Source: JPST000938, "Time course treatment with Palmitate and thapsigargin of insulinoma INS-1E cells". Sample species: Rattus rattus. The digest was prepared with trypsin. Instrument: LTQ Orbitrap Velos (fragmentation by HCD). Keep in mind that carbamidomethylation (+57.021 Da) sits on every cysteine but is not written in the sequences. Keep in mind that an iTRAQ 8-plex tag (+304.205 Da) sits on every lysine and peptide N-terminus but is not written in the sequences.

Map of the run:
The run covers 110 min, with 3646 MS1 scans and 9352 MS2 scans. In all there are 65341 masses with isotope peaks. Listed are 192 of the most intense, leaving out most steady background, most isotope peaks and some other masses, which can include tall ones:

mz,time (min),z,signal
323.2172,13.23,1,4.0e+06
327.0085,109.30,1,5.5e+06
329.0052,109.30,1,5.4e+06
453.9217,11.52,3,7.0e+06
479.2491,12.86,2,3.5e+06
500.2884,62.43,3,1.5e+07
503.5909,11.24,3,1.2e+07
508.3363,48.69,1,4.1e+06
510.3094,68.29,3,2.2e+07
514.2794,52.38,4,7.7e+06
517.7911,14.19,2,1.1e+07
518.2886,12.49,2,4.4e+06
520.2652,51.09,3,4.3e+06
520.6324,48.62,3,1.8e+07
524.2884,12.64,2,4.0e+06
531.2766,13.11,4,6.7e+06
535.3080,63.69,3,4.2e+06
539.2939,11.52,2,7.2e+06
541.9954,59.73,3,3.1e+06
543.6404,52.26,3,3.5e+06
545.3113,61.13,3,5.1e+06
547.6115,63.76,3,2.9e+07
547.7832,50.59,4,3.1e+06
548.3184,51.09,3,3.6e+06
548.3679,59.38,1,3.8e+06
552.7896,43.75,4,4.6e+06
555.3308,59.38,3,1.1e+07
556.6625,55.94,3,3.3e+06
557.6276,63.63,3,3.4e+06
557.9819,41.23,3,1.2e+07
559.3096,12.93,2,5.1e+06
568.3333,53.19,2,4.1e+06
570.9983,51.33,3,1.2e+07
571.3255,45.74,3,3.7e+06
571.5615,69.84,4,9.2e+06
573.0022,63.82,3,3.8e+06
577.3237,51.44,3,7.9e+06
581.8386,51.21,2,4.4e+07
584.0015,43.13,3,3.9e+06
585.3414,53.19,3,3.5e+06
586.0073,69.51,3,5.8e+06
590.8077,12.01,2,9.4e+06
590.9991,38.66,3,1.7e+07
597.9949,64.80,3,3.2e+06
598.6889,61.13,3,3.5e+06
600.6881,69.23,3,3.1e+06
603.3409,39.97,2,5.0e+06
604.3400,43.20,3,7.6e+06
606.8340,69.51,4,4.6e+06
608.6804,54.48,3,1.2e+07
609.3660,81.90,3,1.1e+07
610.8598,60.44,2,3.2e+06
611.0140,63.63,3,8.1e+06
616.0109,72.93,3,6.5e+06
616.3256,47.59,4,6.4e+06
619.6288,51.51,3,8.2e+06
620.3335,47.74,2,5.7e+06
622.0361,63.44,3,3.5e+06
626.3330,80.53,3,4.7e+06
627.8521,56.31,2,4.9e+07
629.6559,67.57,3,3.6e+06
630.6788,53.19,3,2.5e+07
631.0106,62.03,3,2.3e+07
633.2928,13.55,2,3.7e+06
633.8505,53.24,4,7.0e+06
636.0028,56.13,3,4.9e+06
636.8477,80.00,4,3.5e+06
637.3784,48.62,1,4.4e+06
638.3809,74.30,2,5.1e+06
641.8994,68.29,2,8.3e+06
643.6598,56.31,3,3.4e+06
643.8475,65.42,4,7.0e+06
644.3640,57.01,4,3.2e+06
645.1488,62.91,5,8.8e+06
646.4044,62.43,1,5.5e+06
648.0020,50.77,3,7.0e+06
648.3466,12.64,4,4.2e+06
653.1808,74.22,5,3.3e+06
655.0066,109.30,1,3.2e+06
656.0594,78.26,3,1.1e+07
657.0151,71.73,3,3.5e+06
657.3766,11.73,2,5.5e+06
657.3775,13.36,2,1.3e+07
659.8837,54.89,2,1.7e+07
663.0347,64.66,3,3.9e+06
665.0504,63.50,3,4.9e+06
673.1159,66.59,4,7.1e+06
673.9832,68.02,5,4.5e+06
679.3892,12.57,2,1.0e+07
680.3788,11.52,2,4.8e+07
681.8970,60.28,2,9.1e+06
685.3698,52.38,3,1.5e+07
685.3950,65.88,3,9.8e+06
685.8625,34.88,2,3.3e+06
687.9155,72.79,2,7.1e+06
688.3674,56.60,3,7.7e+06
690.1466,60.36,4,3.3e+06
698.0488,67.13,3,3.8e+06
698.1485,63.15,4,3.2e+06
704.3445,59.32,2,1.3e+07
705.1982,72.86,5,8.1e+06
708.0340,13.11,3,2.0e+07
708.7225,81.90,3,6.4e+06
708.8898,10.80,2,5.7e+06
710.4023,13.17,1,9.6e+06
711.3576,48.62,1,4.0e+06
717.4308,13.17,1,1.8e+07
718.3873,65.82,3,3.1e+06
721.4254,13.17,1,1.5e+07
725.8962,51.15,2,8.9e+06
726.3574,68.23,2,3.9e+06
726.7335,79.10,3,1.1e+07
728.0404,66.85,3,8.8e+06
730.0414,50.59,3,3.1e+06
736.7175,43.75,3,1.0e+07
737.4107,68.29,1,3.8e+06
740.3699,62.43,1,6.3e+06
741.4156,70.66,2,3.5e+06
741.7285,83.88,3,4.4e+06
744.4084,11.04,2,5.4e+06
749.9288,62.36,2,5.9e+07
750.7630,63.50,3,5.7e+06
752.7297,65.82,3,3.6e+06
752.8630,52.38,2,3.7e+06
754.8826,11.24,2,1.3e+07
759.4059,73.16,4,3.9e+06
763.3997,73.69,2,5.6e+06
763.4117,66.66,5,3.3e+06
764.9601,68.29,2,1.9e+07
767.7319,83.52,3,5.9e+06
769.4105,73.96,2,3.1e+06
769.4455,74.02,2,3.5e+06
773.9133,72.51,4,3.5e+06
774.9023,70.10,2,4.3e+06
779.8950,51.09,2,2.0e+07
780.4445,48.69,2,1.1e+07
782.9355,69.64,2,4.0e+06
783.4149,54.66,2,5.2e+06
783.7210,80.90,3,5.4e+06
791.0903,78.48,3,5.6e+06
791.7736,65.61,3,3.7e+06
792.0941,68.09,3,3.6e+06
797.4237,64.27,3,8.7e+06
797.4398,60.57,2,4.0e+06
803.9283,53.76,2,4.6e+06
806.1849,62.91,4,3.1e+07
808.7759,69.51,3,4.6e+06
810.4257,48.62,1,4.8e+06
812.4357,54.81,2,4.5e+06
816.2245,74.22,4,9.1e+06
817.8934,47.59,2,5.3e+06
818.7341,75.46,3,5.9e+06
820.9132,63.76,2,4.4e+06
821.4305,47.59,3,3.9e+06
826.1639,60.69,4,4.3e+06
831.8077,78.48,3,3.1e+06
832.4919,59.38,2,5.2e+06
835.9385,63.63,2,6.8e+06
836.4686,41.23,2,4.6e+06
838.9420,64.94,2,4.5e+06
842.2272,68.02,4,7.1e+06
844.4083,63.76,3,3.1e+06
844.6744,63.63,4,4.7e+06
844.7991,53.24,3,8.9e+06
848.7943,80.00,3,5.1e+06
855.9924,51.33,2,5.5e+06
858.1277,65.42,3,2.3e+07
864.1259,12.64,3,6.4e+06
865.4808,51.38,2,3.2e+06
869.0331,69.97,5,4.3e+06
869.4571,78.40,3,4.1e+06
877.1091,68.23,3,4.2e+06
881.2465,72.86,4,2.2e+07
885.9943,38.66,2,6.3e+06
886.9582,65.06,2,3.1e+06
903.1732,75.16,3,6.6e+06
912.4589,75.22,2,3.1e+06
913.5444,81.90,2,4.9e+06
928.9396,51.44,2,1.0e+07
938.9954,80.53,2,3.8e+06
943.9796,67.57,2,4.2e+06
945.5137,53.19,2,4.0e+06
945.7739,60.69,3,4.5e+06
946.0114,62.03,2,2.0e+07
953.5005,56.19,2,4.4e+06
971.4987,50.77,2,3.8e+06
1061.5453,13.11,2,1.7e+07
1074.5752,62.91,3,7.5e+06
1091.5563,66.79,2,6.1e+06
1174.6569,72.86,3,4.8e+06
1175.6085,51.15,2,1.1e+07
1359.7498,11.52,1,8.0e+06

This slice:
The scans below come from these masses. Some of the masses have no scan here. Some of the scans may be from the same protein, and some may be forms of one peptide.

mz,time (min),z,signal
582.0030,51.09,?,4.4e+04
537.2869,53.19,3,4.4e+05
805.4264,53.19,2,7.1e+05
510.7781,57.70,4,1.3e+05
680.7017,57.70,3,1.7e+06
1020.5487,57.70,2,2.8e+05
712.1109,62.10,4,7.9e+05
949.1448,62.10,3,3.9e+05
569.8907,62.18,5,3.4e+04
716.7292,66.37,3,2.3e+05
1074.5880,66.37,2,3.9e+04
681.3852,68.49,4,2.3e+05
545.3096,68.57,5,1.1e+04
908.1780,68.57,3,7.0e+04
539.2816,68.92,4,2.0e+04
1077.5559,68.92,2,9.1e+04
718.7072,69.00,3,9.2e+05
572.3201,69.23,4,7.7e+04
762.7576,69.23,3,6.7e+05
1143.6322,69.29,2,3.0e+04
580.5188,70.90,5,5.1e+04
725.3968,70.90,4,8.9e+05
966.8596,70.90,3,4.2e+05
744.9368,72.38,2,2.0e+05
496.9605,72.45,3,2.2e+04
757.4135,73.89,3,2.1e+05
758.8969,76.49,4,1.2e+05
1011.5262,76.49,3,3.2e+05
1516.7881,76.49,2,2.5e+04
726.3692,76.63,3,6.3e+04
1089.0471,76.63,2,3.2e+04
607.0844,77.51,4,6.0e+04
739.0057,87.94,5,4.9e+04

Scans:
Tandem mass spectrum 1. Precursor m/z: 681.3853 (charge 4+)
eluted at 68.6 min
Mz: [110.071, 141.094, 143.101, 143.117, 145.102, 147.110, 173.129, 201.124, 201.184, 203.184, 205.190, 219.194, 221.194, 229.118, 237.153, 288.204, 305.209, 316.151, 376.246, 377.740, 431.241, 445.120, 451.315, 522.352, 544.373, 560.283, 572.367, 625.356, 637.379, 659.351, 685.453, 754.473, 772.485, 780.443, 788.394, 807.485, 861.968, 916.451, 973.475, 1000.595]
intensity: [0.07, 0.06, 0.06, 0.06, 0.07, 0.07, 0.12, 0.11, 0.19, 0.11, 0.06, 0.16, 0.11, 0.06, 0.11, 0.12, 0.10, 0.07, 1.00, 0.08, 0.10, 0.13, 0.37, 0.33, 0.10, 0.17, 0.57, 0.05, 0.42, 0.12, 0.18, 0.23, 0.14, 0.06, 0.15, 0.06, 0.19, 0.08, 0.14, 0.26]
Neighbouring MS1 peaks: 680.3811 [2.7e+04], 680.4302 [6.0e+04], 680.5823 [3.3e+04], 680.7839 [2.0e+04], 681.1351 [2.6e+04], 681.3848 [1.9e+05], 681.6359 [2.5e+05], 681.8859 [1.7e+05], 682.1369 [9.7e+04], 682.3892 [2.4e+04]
Leading candidate: APVLSIDPPVHEVEQGIDAK - 0.99
Peak annotations:
  451.32 y1 +K
  522.35 y2 +A
  637.38 y3 +D
  807.49 y5 +GI
  861.97 y13^2
  376.25 b1 +A
  572.37 b3 +PV
  685.45 b4 +L
  772.49 b5 +S
  1000.60 b7 +ID
  780.44 b12^2
  754.47 b5-18
  544.37 a3
  173.13 int(LS-28)
  201.12 int(LS)
  229.12 int(ID)
  316.15 int(SID)
  431.24 int(PPVH)
  560.28 int(PPVHE)
  625.36 int(PVLSID)
  659.35 int(PPVHEV)
  110.07 imm. H
  305.21 tag ion

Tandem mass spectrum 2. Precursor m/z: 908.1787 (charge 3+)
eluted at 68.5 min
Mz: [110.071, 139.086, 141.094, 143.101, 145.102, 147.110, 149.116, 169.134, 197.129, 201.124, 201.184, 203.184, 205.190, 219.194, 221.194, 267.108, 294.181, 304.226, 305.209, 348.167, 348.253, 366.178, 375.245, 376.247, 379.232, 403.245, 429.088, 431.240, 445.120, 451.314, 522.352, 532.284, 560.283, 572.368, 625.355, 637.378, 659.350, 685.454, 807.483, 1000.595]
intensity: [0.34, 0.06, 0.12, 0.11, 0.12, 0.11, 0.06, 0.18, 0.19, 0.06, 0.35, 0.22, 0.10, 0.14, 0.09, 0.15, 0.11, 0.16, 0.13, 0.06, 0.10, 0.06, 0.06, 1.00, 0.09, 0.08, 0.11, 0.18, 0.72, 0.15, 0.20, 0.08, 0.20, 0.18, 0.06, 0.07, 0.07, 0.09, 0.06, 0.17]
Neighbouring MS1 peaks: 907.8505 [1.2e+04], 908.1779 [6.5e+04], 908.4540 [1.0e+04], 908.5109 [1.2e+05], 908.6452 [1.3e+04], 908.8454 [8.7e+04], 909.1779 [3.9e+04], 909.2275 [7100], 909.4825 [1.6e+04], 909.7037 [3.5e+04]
Same neutral mass as scan 1, at another charge and at about the same time. Recurring here: scan 1's b1, b3, b4, b7, y1, y2, y3 and y5.
Leading candidate: APVLSIDPPVHEVEQGIDAK - 0.90
Peak annotations:
  451.31 y1 +K
  522.35 y2 +A
  637.38 y3 +D
  807.48 y5 +GI
  376.25 b1 +A
  572.37 b3 +PV
  685.45 b4 +L
  1000.60 b7 +SID
  348.25 a1
  294.18 int(PPV)
  348.17 int(VHE-18)
  366.18 int(VHE)
  431.24 int(PPVH)
  560.28 int(PPVHE)
  625.36 int(PVLSID)
  659.35 int(PPVHEV)
  110.07 imm. H
  305.21 tag ion

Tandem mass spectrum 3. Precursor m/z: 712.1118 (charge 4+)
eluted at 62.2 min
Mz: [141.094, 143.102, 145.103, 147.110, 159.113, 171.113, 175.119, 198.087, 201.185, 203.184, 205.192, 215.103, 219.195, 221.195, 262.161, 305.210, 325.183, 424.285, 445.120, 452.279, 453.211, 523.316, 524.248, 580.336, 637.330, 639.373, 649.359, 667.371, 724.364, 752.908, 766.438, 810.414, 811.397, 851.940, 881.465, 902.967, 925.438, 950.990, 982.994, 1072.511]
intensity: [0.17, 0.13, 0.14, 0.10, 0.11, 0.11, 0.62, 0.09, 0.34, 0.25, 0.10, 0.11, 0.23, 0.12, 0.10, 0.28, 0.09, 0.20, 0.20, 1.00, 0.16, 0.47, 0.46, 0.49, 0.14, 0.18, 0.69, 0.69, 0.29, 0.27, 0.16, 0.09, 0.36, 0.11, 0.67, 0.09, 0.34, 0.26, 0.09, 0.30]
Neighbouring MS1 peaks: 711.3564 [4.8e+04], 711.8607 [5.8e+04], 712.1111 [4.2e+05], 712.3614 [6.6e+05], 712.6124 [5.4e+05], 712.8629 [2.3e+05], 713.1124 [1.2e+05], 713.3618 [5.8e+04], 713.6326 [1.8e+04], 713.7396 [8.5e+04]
Leading candidate: FAGSVDPTM(+15.99)DKFNSSIAYDR - 0.99
Peak annotations:
  175.12 y1 +R
  453.21 y3 +YD
  524.25 y4 +A
  637.33 y5 +I
  724.36 y6 +S
  811.40 y7 +S
  925.44 y8 +N
  1072.51 y9 +F
  752.91 y10^2 +K
  810.41 y11^2 +D
  982.99 y14^2 +PTM(+15.99)
  452.28 b1 +F
  523.32 b2 +A
  580.34 b3 +G
  667.37 b4 +S
  766.44 b5 +V
  881.47 b6 +D
  950.99 y14-64^2
  649.36 b4-18
  424.29 a1
  639.37 a4
  215.10 int(VD)
  305.21 tag ion

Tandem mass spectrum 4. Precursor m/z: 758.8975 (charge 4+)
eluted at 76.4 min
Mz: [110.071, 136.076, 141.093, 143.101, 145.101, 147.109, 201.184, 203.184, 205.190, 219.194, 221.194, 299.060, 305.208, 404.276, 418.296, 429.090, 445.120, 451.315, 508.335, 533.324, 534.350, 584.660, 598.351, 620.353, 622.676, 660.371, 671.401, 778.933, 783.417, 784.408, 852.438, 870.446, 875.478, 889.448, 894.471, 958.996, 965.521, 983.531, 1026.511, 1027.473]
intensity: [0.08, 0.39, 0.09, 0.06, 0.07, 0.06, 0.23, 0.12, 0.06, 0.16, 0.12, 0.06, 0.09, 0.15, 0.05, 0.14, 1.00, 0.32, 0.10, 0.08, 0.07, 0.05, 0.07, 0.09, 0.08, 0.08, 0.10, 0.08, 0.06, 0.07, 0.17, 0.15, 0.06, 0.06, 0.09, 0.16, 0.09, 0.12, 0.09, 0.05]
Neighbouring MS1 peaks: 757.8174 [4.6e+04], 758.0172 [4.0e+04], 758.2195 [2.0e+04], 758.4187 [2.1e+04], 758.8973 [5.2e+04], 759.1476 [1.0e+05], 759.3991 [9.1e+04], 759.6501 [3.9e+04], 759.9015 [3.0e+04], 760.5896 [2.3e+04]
Leading candidate: VSEYSLPSDATGPFVLSGYSGYK - 0.90
Peak annotations:
  451.32 y1 +K
  671.40 y3 +GY
  404.28 b1 +V
  620.35 b3 +SE
  783.42 b4 +Y
  870.45 b5 +S
  983.53 b6 +L
  852.44 b5-18
  965.52 b6-18
  136.08 imm. Y
  305.21 tag ion

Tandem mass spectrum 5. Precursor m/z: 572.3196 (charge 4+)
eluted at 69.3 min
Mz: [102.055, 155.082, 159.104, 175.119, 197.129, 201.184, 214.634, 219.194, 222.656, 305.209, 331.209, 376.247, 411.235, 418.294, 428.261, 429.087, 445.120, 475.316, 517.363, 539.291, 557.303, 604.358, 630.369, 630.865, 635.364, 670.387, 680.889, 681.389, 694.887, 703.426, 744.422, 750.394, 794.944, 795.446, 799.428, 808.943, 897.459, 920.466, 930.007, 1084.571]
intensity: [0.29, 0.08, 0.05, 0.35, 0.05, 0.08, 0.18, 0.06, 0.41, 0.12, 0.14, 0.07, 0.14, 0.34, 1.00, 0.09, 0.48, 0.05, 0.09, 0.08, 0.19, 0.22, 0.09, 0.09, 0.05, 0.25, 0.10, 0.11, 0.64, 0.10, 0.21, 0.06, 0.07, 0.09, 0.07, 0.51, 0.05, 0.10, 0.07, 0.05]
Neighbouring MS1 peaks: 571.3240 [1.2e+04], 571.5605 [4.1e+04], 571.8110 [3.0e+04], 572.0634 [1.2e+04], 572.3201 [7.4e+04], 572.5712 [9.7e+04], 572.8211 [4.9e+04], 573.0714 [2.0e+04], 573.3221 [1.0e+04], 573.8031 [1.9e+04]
Leading candidate: LVNEERTLEVEIEPGVR - 0.99
Peak annotations:
  175.12 y1 +R
  331.21 y3 +GV
  428.26 y4 +P
  214.63 y4^2
  557.30 y5 +E
  670.39 y6 +I
  799.43 y7 +E
  418.29 b1 +L
  517.36 b2 +V
  630.37 b8^2
  694.89 b9^2 +E
  744.42 b10^2 +V
  808.94 b11^2 +E
  930.01 b13^2 +IE
  411.24 y4-17
  539.29 y5-18
  155.08 int(PG)
  102.06 imm. E
  305.21 tag ion
  630.87 b8^2+i

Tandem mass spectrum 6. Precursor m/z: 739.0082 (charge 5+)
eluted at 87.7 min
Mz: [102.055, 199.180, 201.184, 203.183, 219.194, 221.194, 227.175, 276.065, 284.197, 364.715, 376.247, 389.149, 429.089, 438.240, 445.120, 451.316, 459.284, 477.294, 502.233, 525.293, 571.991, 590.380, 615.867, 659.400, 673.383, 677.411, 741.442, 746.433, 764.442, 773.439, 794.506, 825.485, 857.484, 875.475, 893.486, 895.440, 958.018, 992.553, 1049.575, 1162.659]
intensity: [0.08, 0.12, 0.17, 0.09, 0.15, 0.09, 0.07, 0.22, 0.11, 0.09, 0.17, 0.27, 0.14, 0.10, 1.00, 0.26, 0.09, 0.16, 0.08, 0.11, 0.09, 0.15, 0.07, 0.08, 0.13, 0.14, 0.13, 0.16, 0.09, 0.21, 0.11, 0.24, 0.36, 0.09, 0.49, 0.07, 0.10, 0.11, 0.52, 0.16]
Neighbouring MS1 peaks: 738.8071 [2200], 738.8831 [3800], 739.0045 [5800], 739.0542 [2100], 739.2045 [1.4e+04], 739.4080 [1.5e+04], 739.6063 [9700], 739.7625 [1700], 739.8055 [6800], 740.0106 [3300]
Leading candidate: ATLSSEVGIIICDISNPASLDEM(+15.99)AKK - 0.99
Peak annotations:
  451.32 y1 +K
  615.87 y5^2
  673.38 y6^2 +D
  773.44 y8^2 +SL
  857.48 y10^2 +PA
  571.99 y10^3
  958.02 y12^2 +SN
  376.25 b1 +A
  477.29 b2 +T
  590.38 b3 +L
  677.41 b4 +S
  764.44 b5 +S
  893.49 b6 +E
  992.55 b7 +V
  1049.58 b8 +G
  1162.66 b9 +I
  741.44 y8-64^2
  825.49 y10-64^2
  459.28 b2-18
  659.40 b4-18
  746.43 b5-18
  875.48 b6-18
  199.18 int(II-28)
  227.18 int(II)
  276.07 int(CD)
  284.20 int(GII)
  389.15 int(ICD)
  502.23 int(IICD)
  102.06 imm. E

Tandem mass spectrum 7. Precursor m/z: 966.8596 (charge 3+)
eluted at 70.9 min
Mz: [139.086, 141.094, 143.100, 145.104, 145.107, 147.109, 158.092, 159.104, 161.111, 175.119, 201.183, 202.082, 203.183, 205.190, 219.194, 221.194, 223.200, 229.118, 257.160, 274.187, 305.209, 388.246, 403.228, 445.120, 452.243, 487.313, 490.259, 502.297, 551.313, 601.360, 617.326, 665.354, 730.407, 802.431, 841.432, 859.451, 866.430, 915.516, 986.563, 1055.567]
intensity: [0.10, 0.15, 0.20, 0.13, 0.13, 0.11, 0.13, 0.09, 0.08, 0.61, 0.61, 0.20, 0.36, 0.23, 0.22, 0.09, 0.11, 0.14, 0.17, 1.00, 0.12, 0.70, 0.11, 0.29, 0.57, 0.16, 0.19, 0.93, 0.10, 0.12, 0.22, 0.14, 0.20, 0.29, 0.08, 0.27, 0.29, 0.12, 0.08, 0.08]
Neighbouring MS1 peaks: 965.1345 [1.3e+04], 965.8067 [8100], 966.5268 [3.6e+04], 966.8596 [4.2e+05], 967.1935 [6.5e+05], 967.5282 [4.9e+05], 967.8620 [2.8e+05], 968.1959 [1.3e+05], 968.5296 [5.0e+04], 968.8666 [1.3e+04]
Leading candidate: M(+15.99)VNSNLASVEELKEIDVEVR - 0.99
Peak annotations:
  175.12 y1 +R
  274.19 y2 +V
  403.23 y3 +E
  502.30 y4 +V
  617.33 y5 +D
  730.41 y6 +I
  859.45 y7 +E
  452.24 b1 +M(+15.99)
  551.31 b2 +V
  665.35 b3 +N
  866.43 b5 +SN
  158.09 y1-17
  257.16 y2-17
  841.43 y7-18
  487.31 b2-64
  601.36 b3-64
  802.43 b5-64
  915.52 b6-64
  986.56 b7-64
  202.08 int(NS)
  229.12 int(VE)
  305.21 tag ion

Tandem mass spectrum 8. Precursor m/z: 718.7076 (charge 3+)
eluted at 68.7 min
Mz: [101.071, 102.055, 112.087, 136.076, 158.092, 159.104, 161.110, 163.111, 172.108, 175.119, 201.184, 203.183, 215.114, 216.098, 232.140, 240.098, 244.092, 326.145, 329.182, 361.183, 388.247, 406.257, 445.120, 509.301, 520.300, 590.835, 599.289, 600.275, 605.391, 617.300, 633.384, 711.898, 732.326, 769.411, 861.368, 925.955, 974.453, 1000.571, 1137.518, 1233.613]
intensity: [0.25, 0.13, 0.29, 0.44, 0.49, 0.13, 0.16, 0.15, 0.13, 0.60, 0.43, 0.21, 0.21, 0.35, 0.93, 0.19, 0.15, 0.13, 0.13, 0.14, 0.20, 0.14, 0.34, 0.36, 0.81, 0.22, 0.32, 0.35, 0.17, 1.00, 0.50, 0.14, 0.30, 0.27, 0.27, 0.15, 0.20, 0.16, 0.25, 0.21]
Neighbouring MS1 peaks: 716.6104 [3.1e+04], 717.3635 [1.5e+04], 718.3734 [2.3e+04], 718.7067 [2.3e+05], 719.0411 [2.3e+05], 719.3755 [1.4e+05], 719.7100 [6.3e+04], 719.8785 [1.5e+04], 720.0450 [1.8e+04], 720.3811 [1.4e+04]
Leading candidate: TNIIRDYLEDQQEGR - 0.99
Peak annotations:
  175.12 y1 +R
  232.14 y2 +G
  361.18 y3 +E
  617.30 y5 +QQ
  732.33 y6 +D
  861.37 y7 +E
  974.45 y8 +L
  1137.52 y9 +Y
  406.26 b1 +T
  520.30 b2 +N
  633.38 b3 +I
  509.30 b6^2 +IRD
  590.84 b7^2 +Y
  711.90 b9^2 +LE
  769.41 b10^2 +D
  158.09 y1-17
  215.11 y2-17
  599.29 y5-18
  600.28 y5-17
  1000.57 b6-17
  605.39 a3
  216.10 int(DQ-28)
  244.09 int(DQ)
  101.07 imm. Q
  102.06 imm. E
  112.09 imm. R-17
  136.08 imm. Y

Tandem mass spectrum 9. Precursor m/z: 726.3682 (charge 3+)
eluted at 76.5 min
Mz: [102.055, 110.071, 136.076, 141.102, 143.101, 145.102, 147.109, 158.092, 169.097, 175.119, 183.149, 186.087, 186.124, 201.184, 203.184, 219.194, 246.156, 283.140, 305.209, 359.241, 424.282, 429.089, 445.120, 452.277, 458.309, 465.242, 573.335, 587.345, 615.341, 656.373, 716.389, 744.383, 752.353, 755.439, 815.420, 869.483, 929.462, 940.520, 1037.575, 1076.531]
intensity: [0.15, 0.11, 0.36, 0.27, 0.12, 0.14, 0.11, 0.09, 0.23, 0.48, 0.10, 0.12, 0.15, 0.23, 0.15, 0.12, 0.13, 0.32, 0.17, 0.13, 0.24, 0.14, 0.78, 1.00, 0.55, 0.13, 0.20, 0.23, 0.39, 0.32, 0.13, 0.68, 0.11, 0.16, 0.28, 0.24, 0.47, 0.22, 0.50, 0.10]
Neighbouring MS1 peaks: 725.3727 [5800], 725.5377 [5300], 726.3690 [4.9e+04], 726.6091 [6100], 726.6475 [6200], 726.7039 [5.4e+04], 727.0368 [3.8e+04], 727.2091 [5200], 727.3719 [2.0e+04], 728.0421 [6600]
Leading candidate: FYEANFPANVM(+15.99)DVIAR - 0.90; alternatively FYEANFP(+15.99)ANVMDVIAR - 0.10
Peak annotations under the best match:
  175.12 y1 +R
  246.16 y2 +A
  359.24 y3 +I
  458.31 y4 +V
  573.34 y5 +D
  452.28 b1 +F
  615.34 b2 +Y
  744.38 b3 +E
  815.42 b4 +A
  929.46 b5 +N
  1076.53 b6 +F
  158.09 y1-17
  656.37 y6-64
  755.44 y7-64
  869.48 y8-64
  940.52 y9-64
  1037.58 y10-64
  424.28 a1
  587.35 a2
  716.39 a3
  141.10 int(PA-28)
  169.10 int(PA)
  186.09 int(AN)
  283.14 int(PAN)
  102.06 imm. E
  136.08 imm. Y
  305.21 tag ion

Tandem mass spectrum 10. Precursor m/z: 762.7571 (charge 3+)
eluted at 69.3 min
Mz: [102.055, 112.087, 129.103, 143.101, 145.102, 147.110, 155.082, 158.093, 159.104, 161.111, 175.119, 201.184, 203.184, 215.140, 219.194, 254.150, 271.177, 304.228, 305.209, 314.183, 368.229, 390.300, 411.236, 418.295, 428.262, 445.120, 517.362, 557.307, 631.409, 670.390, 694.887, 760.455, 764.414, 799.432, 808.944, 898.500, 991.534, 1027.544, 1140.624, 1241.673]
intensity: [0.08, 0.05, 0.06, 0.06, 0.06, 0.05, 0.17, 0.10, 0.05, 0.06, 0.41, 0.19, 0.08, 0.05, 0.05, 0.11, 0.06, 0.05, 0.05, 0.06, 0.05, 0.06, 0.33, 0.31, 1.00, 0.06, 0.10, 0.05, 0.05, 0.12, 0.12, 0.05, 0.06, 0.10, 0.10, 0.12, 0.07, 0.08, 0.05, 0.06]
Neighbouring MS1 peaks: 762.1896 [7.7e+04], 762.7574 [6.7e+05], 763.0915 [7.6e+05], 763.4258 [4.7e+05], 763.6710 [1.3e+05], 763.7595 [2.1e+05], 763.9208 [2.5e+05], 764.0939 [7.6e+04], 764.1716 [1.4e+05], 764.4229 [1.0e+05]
Same neutral mass as scan 5, at another charge and at about the same time. The peaks in common include scan 5's b2, b9^2, b11^2, y1, y4, y5, y6 and y7.
Leading candidate: LVNEERTLEVEIEPGVR - 0.99
Peak annotations:
  175.12 y1 +R
  428.26 y4 +PGV
  557.31 y5 +E
  670.39 y6 +I
  799.43 y7 +E
  898.50 y8 +V
  1027.54 y9 +E
  1140.62 y10 +L
  1241.67 y11 +T
  418.30 b1 +L
  517.36 b2 +V
  631.41 b3 +N
  760.46 b4 +E
  694.89 b9^2
  808.94 b11^2 +VE
  158.09 y1-17
  314.18 y3-17
  411.24 y4-17
  390.30 a1
  155.08 int(PG)
  215.14 int(TL)
  254.15 int(PGV)
  102.06 imm. E
  112.09 imm. R-17
  305.21 tag ion

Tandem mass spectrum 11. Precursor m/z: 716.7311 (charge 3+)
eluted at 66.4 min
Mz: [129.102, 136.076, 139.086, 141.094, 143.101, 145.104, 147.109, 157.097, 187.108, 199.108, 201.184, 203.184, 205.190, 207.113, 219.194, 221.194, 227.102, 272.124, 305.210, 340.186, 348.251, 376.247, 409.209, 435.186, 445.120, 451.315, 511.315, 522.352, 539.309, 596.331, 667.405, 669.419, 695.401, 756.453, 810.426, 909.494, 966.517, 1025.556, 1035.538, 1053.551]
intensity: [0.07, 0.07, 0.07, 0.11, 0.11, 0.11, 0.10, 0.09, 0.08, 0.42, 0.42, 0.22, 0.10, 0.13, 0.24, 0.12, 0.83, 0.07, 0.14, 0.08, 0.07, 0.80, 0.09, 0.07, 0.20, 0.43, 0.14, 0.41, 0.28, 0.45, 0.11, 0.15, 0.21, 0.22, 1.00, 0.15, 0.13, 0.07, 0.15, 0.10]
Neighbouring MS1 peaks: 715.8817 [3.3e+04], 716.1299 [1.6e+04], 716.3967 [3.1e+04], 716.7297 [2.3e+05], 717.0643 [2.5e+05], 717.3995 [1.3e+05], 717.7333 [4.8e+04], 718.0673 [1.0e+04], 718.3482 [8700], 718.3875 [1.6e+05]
Leading candidate: AYGVDVGSPEISFAK - 0.99
Peak annotations:
  451.32 y1 +K
  522.35 y2 +A
  669.42 y3 +F
  756.45 y4 +S
  376.25 b1 +A
  539.31 b2 +Y
  596.33 b3 +G
  695.40 b4 +V
  810.43 b5 +D
  909.49 b6 +V
  966.52 b7 +G
  1053.55 b8 +S
  1035.54 b8-18
  348.25 a1
  511.32 a2
  667.41 a4
  1025.56 a8
  129.10 int(GV-28)
  157.10 int(GV)
  199.11 int(PE-28)
  227.10 int(PE)
  272.12 int(GVD)
  340.19 int(PEI)
  435.19 int(YGVD)
  136.08 imm. Y
  305.21 tag ion

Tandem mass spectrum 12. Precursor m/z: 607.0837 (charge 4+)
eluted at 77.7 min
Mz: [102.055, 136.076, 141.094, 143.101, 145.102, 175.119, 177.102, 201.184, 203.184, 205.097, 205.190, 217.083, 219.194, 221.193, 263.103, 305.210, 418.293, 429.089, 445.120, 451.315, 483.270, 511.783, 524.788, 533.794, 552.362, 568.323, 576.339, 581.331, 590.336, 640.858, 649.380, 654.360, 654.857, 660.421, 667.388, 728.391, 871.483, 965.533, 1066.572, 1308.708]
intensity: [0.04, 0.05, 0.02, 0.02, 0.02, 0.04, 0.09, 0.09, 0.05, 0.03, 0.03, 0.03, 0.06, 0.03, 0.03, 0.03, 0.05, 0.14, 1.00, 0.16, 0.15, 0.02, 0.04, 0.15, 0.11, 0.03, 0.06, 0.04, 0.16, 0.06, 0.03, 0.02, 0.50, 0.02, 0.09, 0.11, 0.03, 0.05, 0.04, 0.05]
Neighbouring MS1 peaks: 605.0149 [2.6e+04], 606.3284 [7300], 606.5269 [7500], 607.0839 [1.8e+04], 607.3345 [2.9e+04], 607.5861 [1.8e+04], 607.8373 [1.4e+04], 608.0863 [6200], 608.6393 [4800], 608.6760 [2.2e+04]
Leading candidate: LRFEDTLEFVGFDTK - 0.99
Peak annotations:
  451.32 y1 +K
  552.36 y2 +T
  667.39 y3 +D
  871.48 y5 +GF
  418.29 b1 +L
  965.53 b5
  483.27 b5^2
  1066.57 b6 +T
  533.79 b6^2
  590.34 b7^2 +L
  1308.71 b8 +E
  654.86 b8^2
  728.39 b9^2 +F
  649.38 y3-18
  524.79 b6-18^2
  581.33 b7-18^2
  177.10 int(GF-28)
  205.10 int(GF)
  217.08 int(DT)
  263.10 int(FD)
  102.06 imm. E
  305.21 tag ion

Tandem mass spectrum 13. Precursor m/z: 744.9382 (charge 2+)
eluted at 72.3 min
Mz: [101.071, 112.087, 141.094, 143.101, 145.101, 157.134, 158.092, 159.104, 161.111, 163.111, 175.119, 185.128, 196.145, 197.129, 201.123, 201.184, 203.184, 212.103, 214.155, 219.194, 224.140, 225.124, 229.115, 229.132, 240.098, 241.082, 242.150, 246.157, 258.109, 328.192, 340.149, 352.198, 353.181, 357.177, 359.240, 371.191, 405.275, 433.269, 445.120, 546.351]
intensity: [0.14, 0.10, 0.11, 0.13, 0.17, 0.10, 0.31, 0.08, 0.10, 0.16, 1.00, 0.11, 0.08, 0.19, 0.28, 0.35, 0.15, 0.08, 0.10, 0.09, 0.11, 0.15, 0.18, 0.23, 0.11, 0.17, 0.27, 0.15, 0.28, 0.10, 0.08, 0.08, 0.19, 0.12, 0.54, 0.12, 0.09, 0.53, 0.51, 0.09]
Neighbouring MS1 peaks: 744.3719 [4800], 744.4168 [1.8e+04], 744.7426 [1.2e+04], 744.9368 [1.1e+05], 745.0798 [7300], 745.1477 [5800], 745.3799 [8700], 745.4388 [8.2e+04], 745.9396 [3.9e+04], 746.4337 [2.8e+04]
Leading candidate: QLQEVLDIAR - 0.99
Peak annotations:
  175.12 y1 +R
  246.16 y2 +A
  359.24 y3 +I
  433.27 b1 +Q
  546.35 b2 +L
  158.09 y1-17
  229.13 y2-17
  405.28 a1
  328.19 int(VLD)
  353.18 int(LQE-18)
  357.18 int(QEV)
  371.19 int(LQE)
  101.07 imm. Q
  112.09 imm. R-17

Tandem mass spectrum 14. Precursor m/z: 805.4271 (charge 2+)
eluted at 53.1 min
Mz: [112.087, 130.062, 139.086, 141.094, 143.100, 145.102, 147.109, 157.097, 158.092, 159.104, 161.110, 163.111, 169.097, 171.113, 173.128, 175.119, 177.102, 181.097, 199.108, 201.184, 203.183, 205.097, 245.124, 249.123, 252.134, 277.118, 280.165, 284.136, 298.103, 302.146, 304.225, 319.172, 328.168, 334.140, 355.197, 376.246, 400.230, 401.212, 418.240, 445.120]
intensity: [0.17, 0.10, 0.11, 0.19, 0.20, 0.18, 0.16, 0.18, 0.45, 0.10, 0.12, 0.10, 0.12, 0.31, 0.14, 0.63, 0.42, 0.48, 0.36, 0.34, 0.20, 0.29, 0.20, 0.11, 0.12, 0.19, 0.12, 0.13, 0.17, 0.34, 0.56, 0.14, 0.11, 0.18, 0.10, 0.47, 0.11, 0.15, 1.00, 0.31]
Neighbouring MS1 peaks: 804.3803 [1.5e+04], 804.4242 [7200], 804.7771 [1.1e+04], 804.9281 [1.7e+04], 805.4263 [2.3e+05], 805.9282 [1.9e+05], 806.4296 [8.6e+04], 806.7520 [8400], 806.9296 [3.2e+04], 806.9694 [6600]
Leading candidate: APTVGFEADVGSR - 0.90
Peak annotations:
  175.12 y1 +R
  319.17 y3 +GS
  418.24 y4 +V
  376.25 b1 +A
  158.09 y1-17
  245.12 y2-17
  302.15 y3-17
  400.23 y4-18
  401.21 y4-17
  334.14 int(GFE)
  355.20 int(PTVG)
  112.09 imm. R-17

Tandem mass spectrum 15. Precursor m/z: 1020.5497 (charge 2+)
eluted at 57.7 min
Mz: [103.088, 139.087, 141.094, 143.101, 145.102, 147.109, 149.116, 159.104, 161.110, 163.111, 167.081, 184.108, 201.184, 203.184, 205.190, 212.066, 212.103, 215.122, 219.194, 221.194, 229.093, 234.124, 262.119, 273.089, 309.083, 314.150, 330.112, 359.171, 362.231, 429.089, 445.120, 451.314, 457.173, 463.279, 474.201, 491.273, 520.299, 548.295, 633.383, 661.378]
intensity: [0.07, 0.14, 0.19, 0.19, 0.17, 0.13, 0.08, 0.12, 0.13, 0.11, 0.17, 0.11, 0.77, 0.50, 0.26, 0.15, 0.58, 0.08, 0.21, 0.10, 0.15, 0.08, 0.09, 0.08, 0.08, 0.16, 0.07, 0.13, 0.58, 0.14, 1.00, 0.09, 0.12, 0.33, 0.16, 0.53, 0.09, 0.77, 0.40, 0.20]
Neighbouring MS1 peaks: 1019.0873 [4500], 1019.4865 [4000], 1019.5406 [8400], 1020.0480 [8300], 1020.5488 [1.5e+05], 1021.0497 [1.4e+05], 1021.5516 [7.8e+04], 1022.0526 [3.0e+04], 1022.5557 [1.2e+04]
Leading candidate: GEGLPNFDNNNIK - 0.90
Peak annotations:
  451.31 y1 +K
  362.23 b1 +G
  491.27 b2 +E
  548.30 b3 +G
  661.38 b4 +L
  463.28 a2
  520.30 a3
  633.38 a4
  359.17 int(PNF)
  474.20 int(PNFD)

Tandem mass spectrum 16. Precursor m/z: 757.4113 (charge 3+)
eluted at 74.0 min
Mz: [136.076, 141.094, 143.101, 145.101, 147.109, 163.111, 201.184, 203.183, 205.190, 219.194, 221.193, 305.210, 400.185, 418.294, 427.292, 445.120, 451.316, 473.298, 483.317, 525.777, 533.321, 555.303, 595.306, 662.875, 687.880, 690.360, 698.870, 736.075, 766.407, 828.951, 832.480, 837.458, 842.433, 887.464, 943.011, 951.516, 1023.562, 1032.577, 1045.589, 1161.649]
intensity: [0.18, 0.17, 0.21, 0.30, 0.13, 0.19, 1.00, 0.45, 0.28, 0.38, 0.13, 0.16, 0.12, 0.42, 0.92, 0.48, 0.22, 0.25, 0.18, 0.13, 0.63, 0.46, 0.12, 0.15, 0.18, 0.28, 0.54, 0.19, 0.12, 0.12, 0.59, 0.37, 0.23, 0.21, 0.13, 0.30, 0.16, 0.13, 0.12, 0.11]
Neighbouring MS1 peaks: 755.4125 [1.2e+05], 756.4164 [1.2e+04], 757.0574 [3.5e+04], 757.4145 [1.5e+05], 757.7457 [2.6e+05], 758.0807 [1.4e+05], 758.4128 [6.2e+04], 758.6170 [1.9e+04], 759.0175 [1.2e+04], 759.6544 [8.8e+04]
Leading candidate: none found

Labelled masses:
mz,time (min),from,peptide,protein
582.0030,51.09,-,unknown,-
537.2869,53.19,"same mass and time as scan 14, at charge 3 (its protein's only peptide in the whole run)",APTVGFEADVGSR,St3gal1 (rests on one peptide)
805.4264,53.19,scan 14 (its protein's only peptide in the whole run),APTVGFEADVGSR,St3gal1 (rests on one peptide)
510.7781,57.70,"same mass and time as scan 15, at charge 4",GEGLPNFDNNNIK,Dnajb11
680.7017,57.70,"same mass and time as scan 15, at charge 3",GEGLPNFDNNNIK,Dnajb11
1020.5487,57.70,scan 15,GEGLPNFDNNNIK,Dnajb11
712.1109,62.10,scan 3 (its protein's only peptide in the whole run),FAGSVDPTM(+15.99)DKFNSSIAYDR,Asl (rests on one peptide)
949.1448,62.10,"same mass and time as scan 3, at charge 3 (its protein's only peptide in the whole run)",FAGSVDPTM(+15.99)DKFNSSIAYDR,Asl (rests on one peptide)
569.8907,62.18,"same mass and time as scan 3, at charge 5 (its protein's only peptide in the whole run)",FAGSVDPTM(+15.99)DKFNSSIAYDR,Asl (rests on one peptide)
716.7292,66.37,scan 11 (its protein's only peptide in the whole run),AYGVDVGSPEISFAK,Fryl (rests on one peptide)
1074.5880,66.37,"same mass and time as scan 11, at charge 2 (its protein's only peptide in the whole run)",AYGVDVGSPEISFAK,Fryl (rests on one peptide)
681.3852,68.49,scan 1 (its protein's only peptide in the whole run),APVLSIDPPVHEVEQGIDAK,Edc3 (rests on one peptide)
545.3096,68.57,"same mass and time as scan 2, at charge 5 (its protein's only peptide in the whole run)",APVLSIDPPVHEVEQGIDAK,Edc3 (rests on one peptide)
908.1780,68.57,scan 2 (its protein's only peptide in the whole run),APVLSIDPPVHEVEQGIDAK,Edc3 (rests on one peptide)
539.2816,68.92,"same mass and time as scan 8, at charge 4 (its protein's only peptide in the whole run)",TNIIRDYLEDQQEGR,Fdft1 (rests on one peptide)
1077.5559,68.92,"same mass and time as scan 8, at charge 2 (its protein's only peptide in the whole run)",TNIIRDYLEDQQEGR,Fdft1 (rests on one peptide)
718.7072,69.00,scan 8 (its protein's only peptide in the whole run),TNIIRDYLEDQQEGR,Fdft1 (rests on one peptide)
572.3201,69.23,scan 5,LVNEERTLEVEIEPGVR,Dnajb11
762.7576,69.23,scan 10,LVNEERTLEVEIEPGVR,Dnajb11
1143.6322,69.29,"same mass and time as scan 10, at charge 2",LVNEERTLEVEIEPGVR,Dnajb11
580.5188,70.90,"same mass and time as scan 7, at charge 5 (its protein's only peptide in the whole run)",M(+15.99)VNSNLASVEELKEIDVEVR,Pdha1 (rests on one peptide)
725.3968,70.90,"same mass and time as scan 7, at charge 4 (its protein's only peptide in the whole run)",M(+15.99)VNSNLASVEELKEIDVEVR,Pdha1 (rests on one peptide)
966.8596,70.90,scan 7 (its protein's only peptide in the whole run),M(+15.99)VNSNLASVEELKEIDVEVR,Pdha1 (rests on one peptide)
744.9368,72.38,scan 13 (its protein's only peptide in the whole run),QLQEVLDIAR,Ppip5k2 (rests on one peptide)
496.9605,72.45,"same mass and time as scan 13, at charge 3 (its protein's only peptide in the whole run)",QLQEVLDIAR,Ppip5k2 (rests on one peptide)
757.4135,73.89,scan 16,unknown,-
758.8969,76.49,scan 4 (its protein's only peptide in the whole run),VSEYSLPSDATGPFVLSGYSGYK,Wdr91 (rests on one peptide)
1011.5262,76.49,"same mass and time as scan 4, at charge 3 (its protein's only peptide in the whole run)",VSEYSLPSDATGPFVLSGYSGYK,Wdr91 (rests on one peptide)
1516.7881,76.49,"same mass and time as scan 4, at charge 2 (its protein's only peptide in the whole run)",VSEYSLPSDATGPFVLSGYSGYK,Wdr91 (rests on one peptide)
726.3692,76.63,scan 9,FYEANFPANVM(+15.99)DVIAR (site uncertain),Ddx5
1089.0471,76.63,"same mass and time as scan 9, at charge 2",FYEANFPANVM(+15.99)DVIAR (site uncertain),Ddx5
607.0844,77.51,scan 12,LRFEDTLEFVGFDTK,Cul4b
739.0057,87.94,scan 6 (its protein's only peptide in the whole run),ATLSSEVGIIICDISNPASLDEM(+15.99)AKK,Sccpdh (rests on one peptide)

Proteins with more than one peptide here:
- Scans 5, 10 and 15: 2 peptides of DnaJ homolog subfamily B member 11 (Dnajb11, Q6TUG0, Rattus norvegicus). These scans cover residues 201-217 and 303-315 of its 358 residues.